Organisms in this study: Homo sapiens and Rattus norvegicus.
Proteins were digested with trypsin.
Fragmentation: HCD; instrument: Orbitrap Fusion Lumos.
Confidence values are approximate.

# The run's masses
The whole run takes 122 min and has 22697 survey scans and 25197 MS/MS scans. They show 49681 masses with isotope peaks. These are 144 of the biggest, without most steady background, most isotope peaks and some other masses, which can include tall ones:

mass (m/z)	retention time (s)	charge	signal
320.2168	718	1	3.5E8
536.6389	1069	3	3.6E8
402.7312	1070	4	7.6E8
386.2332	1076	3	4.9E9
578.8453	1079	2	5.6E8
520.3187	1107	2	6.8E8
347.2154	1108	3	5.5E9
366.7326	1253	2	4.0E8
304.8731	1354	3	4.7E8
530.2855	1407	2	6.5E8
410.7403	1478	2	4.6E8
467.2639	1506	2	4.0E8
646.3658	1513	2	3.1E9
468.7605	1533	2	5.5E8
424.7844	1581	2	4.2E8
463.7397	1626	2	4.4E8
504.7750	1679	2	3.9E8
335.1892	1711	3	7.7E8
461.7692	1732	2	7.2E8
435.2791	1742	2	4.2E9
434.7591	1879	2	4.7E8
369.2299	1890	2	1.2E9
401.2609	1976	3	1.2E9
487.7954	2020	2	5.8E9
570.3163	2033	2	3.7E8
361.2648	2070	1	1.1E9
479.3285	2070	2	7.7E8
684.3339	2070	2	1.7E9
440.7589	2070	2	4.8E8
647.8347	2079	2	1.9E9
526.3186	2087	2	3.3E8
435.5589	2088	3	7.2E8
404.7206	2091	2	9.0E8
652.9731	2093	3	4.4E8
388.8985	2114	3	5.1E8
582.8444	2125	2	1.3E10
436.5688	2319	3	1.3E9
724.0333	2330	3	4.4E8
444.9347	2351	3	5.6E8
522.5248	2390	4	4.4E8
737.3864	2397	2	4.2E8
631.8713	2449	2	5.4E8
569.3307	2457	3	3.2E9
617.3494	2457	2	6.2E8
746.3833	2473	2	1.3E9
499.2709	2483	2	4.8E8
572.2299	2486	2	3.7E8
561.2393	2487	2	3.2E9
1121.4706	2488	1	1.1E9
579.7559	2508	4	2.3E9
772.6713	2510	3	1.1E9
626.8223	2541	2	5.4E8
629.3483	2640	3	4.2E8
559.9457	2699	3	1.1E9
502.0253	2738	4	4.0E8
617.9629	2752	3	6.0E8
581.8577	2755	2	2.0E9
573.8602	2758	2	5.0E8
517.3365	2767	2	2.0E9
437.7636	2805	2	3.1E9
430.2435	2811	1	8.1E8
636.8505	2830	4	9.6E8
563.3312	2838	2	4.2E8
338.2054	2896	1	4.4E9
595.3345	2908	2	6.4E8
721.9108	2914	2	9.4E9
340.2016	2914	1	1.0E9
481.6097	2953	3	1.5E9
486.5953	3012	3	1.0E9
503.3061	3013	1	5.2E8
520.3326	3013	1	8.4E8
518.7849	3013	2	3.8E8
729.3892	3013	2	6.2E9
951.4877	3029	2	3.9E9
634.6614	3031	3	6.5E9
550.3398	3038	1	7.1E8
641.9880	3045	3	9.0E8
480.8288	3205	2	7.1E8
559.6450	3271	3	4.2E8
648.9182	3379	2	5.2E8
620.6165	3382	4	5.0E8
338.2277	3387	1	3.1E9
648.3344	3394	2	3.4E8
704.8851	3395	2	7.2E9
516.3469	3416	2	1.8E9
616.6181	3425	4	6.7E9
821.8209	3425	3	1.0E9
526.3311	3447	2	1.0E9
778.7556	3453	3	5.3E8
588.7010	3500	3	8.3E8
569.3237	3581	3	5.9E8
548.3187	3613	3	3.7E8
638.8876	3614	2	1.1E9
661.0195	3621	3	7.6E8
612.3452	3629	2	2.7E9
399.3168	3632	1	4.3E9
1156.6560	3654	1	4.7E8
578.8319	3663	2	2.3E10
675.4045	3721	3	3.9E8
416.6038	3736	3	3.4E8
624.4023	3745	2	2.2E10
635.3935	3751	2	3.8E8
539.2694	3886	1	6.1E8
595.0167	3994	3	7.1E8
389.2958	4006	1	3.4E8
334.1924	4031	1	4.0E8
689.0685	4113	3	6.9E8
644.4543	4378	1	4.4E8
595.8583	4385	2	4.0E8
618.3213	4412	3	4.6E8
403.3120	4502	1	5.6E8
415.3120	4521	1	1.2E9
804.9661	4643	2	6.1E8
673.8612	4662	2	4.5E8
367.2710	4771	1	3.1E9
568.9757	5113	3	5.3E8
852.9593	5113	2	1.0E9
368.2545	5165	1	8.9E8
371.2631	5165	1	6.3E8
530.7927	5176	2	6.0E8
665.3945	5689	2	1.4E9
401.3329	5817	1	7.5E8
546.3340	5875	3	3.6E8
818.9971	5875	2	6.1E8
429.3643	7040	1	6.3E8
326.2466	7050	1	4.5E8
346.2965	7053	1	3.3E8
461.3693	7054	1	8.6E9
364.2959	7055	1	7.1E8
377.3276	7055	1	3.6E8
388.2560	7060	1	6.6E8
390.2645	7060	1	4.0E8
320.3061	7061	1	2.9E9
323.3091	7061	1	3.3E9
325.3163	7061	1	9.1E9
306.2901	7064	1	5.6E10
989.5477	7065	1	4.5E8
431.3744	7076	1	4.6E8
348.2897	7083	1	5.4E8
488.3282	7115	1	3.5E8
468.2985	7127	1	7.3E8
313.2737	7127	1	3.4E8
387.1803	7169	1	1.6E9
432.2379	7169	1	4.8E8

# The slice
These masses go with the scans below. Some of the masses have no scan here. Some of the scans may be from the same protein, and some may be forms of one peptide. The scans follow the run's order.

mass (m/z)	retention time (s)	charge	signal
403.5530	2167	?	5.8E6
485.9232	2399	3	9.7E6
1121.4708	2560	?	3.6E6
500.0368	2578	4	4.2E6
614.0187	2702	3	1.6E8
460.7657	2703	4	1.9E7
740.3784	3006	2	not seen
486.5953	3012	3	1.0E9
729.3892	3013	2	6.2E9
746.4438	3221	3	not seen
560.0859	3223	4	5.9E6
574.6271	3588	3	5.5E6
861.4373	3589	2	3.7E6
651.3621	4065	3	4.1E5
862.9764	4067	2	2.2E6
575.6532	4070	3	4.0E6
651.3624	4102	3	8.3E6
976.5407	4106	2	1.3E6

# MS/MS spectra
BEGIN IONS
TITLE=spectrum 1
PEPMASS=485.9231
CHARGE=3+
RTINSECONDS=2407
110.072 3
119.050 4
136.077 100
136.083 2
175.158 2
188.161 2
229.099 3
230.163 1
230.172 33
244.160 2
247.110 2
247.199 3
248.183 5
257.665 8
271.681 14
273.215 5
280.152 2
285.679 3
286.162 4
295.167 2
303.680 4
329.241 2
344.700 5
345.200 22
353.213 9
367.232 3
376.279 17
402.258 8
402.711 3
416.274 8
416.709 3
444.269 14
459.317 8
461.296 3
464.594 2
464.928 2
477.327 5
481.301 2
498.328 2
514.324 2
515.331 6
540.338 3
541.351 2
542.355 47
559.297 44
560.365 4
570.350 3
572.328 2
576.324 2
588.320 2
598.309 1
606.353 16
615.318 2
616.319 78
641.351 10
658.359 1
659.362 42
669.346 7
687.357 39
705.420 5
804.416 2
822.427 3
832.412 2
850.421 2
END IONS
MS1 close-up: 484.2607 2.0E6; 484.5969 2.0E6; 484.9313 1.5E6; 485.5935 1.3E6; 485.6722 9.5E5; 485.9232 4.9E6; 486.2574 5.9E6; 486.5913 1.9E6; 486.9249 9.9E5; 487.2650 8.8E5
Matched peaks: imm(Y) 136.077 | y(2)++ 230.163 | whole tag 230.172 | y(3)-CH4SO++ 271.681 | y(3)-NH3++ 295.167 | y(3)++ 303.680 | b(1)+ 345.200 | y(1)+ 376.279 | a(2)+ 416.274 | b(2)+ 444.269 | y(2)+ 459.317 | p-CH4SO+++ 464.594 | p-CH4SO+++ isotope 464.928 | y(3)-CH4SO+ 542.355 | b(3)+ 559.297 | a(4)+ 588.320 | b(4)-H2O+ 598.309 | y(3)+ 606.353 | b(4)+ 616.319 | a(5)+ 659.362 | b(5)-H2O+ 669.346 | b(5)+ 687.357 | y(4)-CH4SO+ 705.420 | a(6)+ 822.427 | b(6)-H2O+ 832.412 | b(6)+ 850.421
Top candidate: (tmt)-DVDGAYM(ox)T(-h2o)K(tmt) - 0.90
From: Keratin, type II cytoskeletal 1 (KRT1, P04264, Homo sapiens) (or a close relative)

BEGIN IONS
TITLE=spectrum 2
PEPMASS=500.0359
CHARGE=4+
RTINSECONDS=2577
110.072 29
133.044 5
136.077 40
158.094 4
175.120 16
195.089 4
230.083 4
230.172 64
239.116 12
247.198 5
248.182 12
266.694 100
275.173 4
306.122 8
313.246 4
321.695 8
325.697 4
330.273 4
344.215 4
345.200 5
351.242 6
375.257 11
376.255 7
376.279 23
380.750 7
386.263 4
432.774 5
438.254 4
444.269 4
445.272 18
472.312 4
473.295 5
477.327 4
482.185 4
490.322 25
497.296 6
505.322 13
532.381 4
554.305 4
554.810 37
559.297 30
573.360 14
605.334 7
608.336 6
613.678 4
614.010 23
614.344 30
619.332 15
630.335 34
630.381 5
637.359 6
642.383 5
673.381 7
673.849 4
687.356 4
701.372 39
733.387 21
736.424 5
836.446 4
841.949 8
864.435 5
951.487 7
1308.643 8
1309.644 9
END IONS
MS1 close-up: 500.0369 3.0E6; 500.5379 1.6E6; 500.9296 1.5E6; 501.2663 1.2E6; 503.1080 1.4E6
Matched peaks: imm(Y) 136.077 | y(1)-NH3+ 158.094 | y(1)+ 175.120 | whole tag 230.172 | y(2)++ 266.694 | b(1)+ 344.215 | b(2)++ 351.242 | y(4)++ 380.750 | b(3)++ 432.774 | y(5)++ 445.272 | b(4)++ 497.296 | y(2)+ 532.381 | b(5)++ 554.810 | b(6)++ 619.332 | y(3)-NH3+ 630.381 | b(8)++ 733.387
Top candidate: (tmt)-NK(tmt)YEDEIN(deam)K(tmt)R - 0.99
From: Keratin, type II cytoskeletal 1 (KRT1, P04264, Homo sapiens) (or a close relative)

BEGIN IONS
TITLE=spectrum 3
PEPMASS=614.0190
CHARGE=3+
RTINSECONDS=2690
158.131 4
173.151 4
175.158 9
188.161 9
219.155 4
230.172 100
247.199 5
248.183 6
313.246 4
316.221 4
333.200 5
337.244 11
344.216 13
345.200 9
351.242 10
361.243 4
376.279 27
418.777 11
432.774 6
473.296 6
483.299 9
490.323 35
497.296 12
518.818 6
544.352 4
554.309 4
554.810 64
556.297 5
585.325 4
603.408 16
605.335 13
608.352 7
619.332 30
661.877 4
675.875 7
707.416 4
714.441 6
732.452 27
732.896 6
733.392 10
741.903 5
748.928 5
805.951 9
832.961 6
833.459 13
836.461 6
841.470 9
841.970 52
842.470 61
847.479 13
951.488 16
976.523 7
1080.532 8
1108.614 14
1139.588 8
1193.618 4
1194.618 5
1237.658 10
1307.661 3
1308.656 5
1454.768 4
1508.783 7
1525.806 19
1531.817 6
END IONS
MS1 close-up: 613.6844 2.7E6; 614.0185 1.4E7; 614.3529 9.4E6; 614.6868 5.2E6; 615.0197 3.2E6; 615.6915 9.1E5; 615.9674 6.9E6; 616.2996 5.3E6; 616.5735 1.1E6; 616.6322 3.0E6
Against scan 2, the neutral mass is about 157.08 Da lighter. Recurring here: that scan's b(1)+, b(2)++, b(3)++, b(4)++, b(5)++ and b(6)++.
Matched peaks: whole tag 230.172 | a(1)+ 316.221 | b(1)+ 344.216 | b(2)++ 351.242 | y(1)+ 376.279 | b(3)++ 432.774 | y(2)-NH3+ 473.296 | y(2)+ 490.323 | b(4)++ 497.296 | b(5)++ 554.810 | y(3)+ 603.408 | p-NH3+++ 608.352 | b(6)++ 619.332 | b(7)++ 675.875 | y(4)-H2O+ 714.441 | y(4)+ 732.452 | b(8)++ 732.896 | b(8)++ isotope 733.392 | y(8)++ 748.928 | y(5)+ 847.479 | y(6)+ 976.523 | b(5)+ 1108.614 | y(7)+ 1139.588 | b(6)+ 1237.658
Top candidate: (tmt)-NK(tmt)YEDEINK(tmt) - 0.99
From: Keratin, type II cytoskeletal 1 (KRT1, P04264, Homo sapiens) (or a close relative)

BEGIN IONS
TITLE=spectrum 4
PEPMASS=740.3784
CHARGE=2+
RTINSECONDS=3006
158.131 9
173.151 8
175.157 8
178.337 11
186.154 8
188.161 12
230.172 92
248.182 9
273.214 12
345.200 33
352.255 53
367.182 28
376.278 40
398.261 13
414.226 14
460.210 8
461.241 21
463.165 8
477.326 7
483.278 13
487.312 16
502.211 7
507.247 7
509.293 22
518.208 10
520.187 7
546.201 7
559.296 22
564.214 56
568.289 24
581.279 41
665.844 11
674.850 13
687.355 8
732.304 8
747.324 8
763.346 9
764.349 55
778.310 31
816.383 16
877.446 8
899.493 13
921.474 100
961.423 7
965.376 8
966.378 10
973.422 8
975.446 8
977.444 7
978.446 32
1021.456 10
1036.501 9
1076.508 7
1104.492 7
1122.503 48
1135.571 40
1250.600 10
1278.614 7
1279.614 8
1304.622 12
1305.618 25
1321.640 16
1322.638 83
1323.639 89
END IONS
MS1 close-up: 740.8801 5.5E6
Matched peaks: no assignments
Top candidate: not identified

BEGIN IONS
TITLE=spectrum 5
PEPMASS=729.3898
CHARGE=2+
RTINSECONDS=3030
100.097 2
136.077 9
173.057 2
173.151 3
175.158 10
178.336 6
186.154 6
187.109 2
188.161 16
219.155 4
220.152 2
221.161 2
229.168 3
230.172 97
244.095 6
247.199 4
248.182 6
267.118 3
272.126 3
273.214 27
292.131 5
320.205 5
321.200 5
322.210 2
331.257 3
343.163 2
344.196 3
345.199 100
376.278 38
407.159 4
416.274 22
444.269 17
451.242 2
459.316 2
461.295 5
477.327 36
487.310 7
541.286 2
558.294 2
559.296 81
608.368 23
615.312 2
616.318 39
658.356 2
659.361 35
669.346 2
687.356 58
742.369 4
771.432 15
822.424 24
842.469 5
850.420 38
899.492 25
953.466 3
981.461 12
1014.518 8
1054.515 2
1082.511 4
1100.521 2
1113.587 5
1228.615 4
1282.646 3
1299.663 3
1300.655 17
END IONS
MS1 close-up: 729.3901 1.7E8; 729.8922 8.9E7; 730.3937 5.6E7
Compared with scan 1, this peptide measures about 2.02 Da heavier. Recurring here: that scan's b(1)+, b(2)+, b(3)+, b(4)+, b(5)+, b(6)+ and y(1)+. Moved by the same mass: scan 1's y(3)+ to 608.368.
Matched peaks: imm(Y) 136.077 | internal DG 173.057 | whole tag 230.172 | internal DGA 244.095 | internal VDG 272.126 | internal GAY 292.131 | internal VDGA 343.163 | b(1)+ 345.199 | y(1)+ 376.278 | internal DGAY 407.159 | a(2)+ 416.274 | b(2)+ 444.269 | y(2)-H2O+ 459.316 | y(2)+ 477.327 | b(3)-H2O+ 541.286 | b(3)+ 559.296 | y(3)+ 608.368 | b(4)+ 616.318 | a(5)+ 659.361 | b(5)-H2O+ 669.346 | b(5)+ 687.356 | y(4)+ 771.432 | a(6)+ 822.424 | y(5)+ 842.469 | b(6)+ 850.420 | y(6)+ 899.492 | a(7)+ 953.466 | b(7)+ 981.461 | y(7)+ 1014.518 | a(8)+ 1054.515 | b(8)+ 1082.511 | y(8)+ 1113.587
Top candidate: (tmt)-DVDGAYMTK(tmt) - 0.99
From: Keratin, type II cytoskeletal 1 (KRT1, P04264, Homo sapiens) (or a close relative)

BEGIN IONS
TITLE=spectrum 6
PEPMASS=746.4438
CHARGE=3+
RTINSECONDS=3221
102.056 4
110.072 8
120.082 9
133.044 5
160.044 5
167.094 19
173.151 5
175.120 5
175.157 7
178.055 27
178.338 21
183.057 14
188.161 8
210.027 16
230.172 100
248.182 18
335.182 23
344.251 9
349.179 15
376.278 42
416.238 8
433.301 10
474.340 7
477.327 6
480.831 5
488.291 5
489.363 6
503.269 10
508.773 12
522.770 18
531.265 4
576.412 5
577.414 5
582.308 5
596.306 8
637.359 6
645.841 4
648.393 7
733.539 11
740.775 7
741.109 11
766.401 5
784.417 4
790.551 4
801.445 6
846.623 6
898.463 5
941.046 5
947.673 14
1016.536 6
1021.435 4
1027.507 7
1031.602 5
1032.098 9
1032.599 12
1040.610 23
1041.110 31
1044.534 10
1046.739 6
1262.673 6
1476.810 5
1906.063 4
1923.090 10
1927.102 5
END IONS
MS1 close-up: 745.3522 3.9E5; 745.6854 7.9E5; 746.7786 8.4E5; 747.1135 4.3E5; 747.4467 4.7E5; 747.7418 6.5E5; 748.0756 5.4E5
Matched peaks: imm(E) 102.056 | imm(F) 120.082 | whole tag 230.172 | y(1)+ 376.278 | y(4)++ 474.340 | b(7)++ 522.770 | b(8)++ 596.306 | b(9)++ 645.841 | y(2)+ 733.539 | p-NH3+++ 740.775 | p-NH3+++ isotope 741.109 | b(5)-NH3+ 784.417 | b(5)+ 801.445 | y(3)+ 846.623 | b(6)-NH3+ 898.463 | y(4)+ 947.673 | a(7)+ 1016.536 | b(7)-NH3+ 1027.507 | b(7)+ 1044.534 | y(5)+ 1046.739
Top candidate: (tmt)-RTNAENEFVTIK(tmt)K(tmt) - 0.99
From: Keratin, type II cytoskeletal 1 (KRT1, P04264, Homo sapiens) (or a close relative)

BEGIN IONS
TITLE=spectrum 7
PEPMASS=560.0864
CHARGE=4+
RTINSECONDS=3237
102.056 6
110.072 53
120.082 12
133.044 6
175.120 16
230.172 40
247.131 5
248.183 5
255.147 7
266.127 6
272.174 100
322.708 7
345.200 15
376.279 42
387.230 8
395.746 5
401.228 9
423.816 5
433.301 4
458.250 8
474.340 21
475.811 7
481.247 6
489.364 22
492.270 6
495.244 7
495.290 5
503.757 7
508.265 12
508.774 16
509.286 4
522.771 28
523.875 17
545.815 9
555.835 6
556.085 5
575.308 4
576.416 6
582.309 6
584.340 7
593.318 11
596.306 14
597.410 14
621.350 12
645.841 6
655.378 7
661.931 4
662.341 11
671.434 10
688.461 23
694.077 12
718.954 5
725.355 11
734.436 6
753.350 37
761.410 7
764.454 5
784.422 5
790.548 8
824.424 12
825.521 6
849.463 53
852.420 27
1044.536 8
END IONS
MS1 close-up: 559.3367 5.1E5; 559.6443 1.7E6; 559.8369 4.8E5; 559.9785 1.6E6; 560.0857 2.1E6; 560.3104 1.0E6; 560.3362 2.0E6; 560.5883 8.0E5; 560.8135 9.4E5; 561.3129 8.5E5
The same neutral mass as scan 6, at another charge and at about the same time. The peaks in common include scan 6's b(7)+, b(7)++, b(8)++, b(9)++, y(1)+ and y(4)++.
Matched peaks: imm(E) 102.056 | imm(F) 120.082 | whole tag 230.172 | y(1)+ 376.279 | b(5)++ 401.228 | y(3)++ 423.816 | b(6)++ 458.250 | y(4)++ 474.340 | b(7)++ 522.771 | y(5)++ 523.875 | p-NH3++++ 555.835 | p-NH3++++ isotope 556.085 | y(11)+++ 584.340 | b(8)++ 596.306 | y(6)++ 597.410 | b(9)++ 645.841 | b(4)-NH3+ 655.378 | y(7)++ 661.931 | y(8)++ 718.954 | b(5)-NH3+ 784.422 | b(7)+ 1044.536
Top candidate: (tmt)-RTNAENEFVTIK(tmt)K(tmt) - 0.95
From: Keratin, type II cytoskeletal 1 (KRT1, P04264, Homo sapiens) (or a close relative)
Probably mixed in: (tmt)-DFTC(cam)VHQALK(tmt) (3+), giving y(2)+ 489.364 | b(2)+ 492.270 | b(3)+ 593.318 | y(4)+ 688.461 | b(4)+ 753.350 | y(5)+ 825.521 | b(5)+ 852.420

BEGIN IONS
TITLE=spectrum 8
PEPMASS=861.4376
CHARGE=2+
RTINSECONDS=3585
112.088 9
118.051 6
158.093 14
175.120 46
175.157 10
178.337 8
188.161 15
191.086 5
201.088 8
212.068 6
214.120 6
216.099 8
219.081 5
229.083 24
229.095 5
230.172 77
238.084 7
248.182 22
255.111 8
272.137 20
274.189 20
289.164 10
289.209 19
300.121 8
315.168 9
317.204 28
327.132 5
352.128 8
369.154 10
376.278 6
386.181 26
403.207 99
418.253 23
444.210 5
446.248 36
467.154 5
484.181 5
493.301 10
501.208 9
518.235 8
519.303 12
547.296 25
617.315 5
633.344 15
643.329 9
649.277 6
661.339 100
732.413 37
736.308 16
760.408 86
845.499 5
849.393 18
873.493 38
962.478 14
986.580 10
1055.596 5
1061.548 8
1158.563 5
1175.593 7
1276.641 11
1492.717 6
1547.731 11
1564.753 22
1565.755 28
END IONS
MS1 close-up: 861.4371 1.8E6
Matched peaks: imm(R-NH3) 112.088 | y(1)-NH3+ 158.093 | y(1)+ 175.120 | internal SM-CO 191.086 | internal NV 214.120 | internal TN 216.099 | internal SM 219.081 | internal NN 229.095 | whole tag 230.172 | y(2)-NH3+ 272.137 | y(2)+ 289.164 | a(1)+ 289.209 | internal TNV 315.168 | b(1)+ 317.204 | y(3)-NH3+ 386.181 | y(3)+ 403.207 | a(2)+ 418.253 | internal ETNV 444.210 | b(2)+ 446.248 | y(4)-NH3+ 501.208 | y(4)+ 518.235 | a(3)+ 519.303 | b(3)+ 547.296 | a(4)+ 633.344 | b(4)-H2O+ 643.329 | y(5)+ 649.277 | b(4)+ 661.339 | a(5)+ 732.413 | y(6)+ 736.308 | b(5)+ 760.408 | a(6)+ 845.499 | y(7)+ 849.393 | b(6)+ 873.493 | y(8)+ 962.478 | b(7)+ 986.580 | b(8)-H2O+ 1055.596 | y(9)+ 1061.548 | y(10)-NH3+ 1158.563 | y(10)+ 1175.593 | y(11)+ 1276.641
Top candidate: (tmt)-SETNVILSMDNNR - 0.99
From: Keratin, type II cytoskeletal 1 (KRT1, P04264, Homo sapiens) (or a close relative)

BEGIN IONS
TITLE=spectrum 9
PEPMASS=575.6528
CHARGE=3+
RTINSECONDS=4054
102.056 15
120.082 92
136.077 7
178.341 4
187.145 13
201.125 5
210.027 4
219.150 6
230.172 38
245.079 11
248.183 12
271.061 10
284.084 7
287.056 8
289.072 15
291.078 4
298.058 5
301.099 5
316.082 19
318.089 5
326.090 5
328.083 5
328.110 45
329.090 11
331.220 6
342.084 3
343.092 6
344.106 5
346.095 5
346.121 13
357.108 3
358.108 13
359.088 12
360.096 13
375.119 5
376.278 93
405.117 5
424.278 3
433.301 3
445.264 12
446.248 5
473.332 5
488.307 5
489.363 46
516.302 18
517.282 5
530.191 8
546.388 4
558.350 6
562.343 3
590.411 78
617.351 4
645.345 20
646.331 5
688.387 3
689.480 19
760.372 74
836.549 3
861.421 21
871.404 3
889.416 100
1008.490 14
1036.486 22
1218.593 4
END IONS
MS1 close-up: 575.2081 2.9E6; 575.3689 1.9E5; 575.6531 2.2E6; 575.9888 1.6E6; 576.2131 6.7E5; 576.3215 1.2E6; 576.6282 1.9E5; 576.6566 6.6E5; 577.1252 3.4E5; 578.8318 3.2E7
Matched peaks: imm(E) 102.056 | imm(F) 120.082 | internal VT 201.125 | whole tag 230.172 | internal EN(deam) 245.079 | b(1)+ 331.220 | y(1)+ 376.278 | b(2)+ 445.264 | a(3)+ 488.307 | y(2)+ 489.363 | b(3)+ 516.302 | y(3)+ 590.411 | a(4)+ 617.351 | b(4)+ 645.345 | y(4)+ 689.480 | b(5)+ 760.372 | y(5)+ 836.549 | a(6)+ 861.421 | b(6)-H2O+ 871.404 | b(6)+ 889.416 | a(7)+ 1008.490 | b(7)+ 1036.486 | b(9)-H2O+ 1218.593
Top candidate: (tmt)-TNAEN(deam)EFVTIK(tmt) - 0.95
From: Keratin, type II cytoskeletal 1 (KRT1, P04264, Homo sapiens) (or a close relative)

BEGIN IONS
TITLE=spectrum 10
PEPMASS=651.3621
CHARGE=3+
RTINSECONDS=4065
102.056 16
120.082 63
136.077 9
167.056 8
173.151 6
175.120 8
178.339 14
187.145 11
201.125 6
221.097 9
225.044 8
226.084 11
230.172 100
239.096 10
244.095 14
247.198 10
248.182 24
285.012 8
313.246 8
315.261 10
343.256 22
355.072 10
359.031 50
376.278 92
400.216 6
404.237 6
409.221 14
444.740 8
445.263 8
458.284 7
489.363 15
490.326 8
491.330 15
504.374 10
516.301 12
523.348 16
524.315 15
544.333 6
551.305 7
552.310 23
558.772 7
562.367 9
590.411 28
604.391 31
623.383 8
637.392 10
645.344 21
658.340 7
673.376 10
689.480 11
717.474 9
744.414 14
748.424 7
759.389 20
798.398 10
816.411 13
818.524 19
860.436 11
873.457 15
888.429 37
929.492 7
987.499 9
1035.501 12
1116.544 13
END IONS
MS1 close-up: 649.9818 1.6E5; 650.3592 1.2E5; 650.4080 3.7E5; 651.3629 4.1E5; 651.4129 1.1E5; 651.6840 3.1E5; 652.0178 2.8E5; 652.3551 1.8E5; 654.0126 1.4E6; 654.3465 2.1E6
Compared with scan 9, this peptide measures about 227.13 Da heavier. The peaks in common include scan 9's b(2)+, b(3)+, b(4)+ and y(1)+.
Matched peaks: imm(E) 102.056 | imm(F) 120.082 | whole tag 230.172 | y(1)+ 376.278 | b(2)+ 445.263 | b(3)+ 516.301 | y(2)+ 604.391 | b(4)+ 645.344 | y(3)+ 717.474 | b(5)+ 759.389 | y(4)+ 818.524 | a(6)+ 860.436 | b(6)+ 888.429 | b(7)+ 1035.501
Top candidate: (tmt)-TNAENEFVTIK(succ)K(tmt) - 0.90
From: Keratin, type II cytoskeletal 1 (KRT1, P04264, Homo sapiens) (or a close relative)

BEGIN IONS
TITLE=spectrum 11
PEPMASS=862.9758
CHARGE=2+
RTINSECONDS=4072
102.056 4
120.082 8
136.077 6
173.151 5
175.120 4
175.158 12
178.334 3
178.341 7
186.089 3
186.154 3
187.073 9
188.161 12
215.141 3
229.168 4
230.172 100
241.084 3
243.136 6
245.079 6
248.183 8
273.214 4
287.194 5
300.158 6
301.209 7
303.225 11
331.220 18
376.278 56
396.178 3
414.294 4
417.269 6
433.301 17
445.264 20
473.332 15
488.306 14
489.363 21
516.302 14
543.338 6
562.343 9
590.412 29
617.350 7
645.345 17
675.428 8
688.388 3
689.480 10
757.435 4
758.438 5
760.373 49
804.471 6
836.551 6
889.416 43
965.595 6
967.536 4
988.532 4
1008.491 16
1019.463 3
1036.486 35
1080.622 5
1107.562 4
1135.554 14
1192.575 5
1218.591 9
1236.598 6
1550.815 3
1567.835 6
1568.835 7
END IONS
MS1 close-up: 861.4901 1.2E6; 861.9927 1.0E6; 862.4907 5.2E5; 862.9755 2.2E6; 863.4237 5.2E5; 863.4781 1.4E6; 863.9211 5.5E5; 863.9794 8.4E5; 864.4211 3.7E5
The same neutral mass as scan 9, in a different charge state and at about the same time. Shared peaks include scan 9's b(5)+, b(6)+, b(7)+, y(1)+, y(2)+, y(3)+, y(4)+ and y(5)+.
Matched peaks: imm(E) 102.056 | imm(F) 120.082 | internal NA 186.089 | internal TI 215.141 | whole tag 230.172 | internal EN(deam) 245.079 | a(1)+ 303.225 | b(1)+ 331.220 | y(1)+ 376.278 | a(2)+ 417.269 | b(2)+ 445.264 | a(3)+ 488.306 | y(2)+ 489.363 | b(3)+ 516.302 | y(3)+ 590.412 | a(4)+ 617.350 | b(4)+ 645.345 | y(4)+ 689.480 | b(5)+ 760.373 | y(5)+ 836.551 | b(6)+ 889.416 | y(6)+ 965.595 | a(7)+ 1008.491 | b(7)-NH3+ 1019.463 | b(7)+ 1036.486 | y(7)+ 1080.622 | a(8)+ 1107.562 | b(8)+ 1135.554 | b(9)-H2O+ 1218.591 | b(9)+ 1236.598
Top candidate: (tmt)-TNAEN(deam)EFVTIK(tmt) - 0.99
From: Keratin, type II cytoskeletal 1 (KRT1, P04264, Homo sapiens) (or a close relative)

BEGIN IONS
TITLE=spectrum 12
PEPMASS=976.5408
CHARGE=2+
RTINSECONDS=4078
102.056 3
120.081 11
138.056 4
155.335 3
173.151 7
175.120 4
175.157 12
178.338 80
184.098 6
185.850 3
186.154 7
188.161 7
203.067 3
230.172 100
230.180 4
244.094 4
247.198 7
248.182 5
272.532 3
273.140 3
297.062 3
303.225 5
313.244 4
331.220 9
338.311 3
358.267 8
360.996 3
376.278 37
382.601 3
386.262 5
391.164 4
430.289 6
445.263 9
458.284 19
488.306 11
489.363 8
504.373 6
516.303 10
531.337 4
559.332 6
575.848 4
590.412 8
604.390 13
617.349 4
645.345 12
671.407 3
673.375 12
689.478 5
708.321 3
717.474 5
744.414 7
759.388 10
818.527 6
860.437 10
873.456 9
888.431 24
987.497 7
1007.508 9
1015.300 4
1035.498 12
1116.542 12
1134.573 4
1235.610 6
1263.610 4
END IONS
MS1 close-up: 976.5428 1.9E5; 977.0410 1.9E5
The same neutral mass as scan 10, at another charge and at about the same time. Shared peaks include scan 10's b(4)+, b(5)+, b(6)+, b(7)+, y(1)+, y(2)+, y(3)+ and y(4)+.
Matched peaks: imm(E) 102.056 | imm(F) 120.081 | whole tag 230.172 | a(1)+ 303.225 | b(1)+ 331.220 | y(1)-H2O+ 358.267 | y(1)+ 376.278 | internal NEF 391.164 | b(2)+ 445.263 | a(3)+ 488.306 | b(3)+ 516.303 | y(2)+ 604.390 | a(4)+ 617.349 | b(4)+ 645.345 | y(3)+ 717.474 | b(5)+ 759.388 | y(4)+ 818.527 | a(6)+ 860.437 | b(6)+ 888.431 | a(7)+ 1007.508 | b(7)+ 1035.498 | b(8)+ 1134.573 | b(9)+ 1235.610
Top candidate: (tmt)-TNAENEFVTIK(succ)K(tmt) - 0.90
From: Keratin, type II cytoskeletal 1 (KRT1, P04264, Homo sapiens) (or a close relative)

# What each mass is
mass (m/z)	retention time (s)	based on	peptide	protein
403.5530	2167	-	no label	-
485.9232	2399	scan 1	(tmt)-DVDGAYM(ox)T(-h2o)K(tmt)	KRT1 (or a close relative)
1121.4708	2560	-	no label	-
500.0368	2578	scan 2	(tmt)-NK(tmt)YEDEIN(deam)K(tmt)R	KRT1 (or a close relative)
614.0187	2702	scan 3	(tmt)-NK(tmt)YEDEINK(tmt)	KRT1 (or a close relative)
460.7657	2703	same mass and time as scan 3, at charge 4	(tmt)-NK(tmt)YEDEINK(tmt)	KRT1 (or a close relative)
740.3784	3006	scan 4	no label	-
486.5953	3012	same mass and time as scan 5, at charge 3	(tmt)-DVDGAYMTK(tmt)	KRT1 (or a close relative)
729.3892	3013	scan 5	(tmt)-DVDGAYMTK(tmt)	KRT1 (or a close relative)
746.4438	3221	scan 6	(tmt)-RTNAENEFVTIK(tmt)K(tmt)	KRT1 (or a close relative)
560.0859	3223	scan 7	(tmt)-RTNAENEFVTIK(tmt)K(tmt)	KRT1 (or a close relative)
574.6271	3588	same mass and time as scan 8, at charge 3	(tmt)-SETNVILSMDNNR	KRT1 (or a close relative)
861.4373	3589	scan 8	(tmt)-SETNVILSMDNNR	KRT1 (or a close relative)
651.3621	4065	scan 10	(tmt)-TNAENEFVTIK(succ)K(tmt)	KRT1 (or a close relative)
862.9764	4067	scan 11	(tmt)-TNAEN(deam)EFVTIK(tmt)	KRT1 (or a close relative)
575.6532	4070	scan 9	(tmt)-TNAEN(deam)EFVTIK(tmt)	KRT1 (or a close relative)
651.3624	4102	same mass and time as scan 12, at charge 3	(tmt)-TNAENEFVTIK(succ)K(tmt)	KRT1 (or a close relative)
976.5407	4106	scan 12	(tmt)-TNAENEFVTIK(succ)K(tmt)	KRT1 (or a close relative)

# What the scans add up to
- Scans 1, 2, 3, 5, 6, 7, 8, 9, 10, 11 and 12: 7 peptides of Keratin, type II cytoskeletal 1 (KRT1, P04264, Homo sapiens). These scans cover residues 268-298 and 331-343 of its 644 residues. 2 of the peptides could also come from a close relative.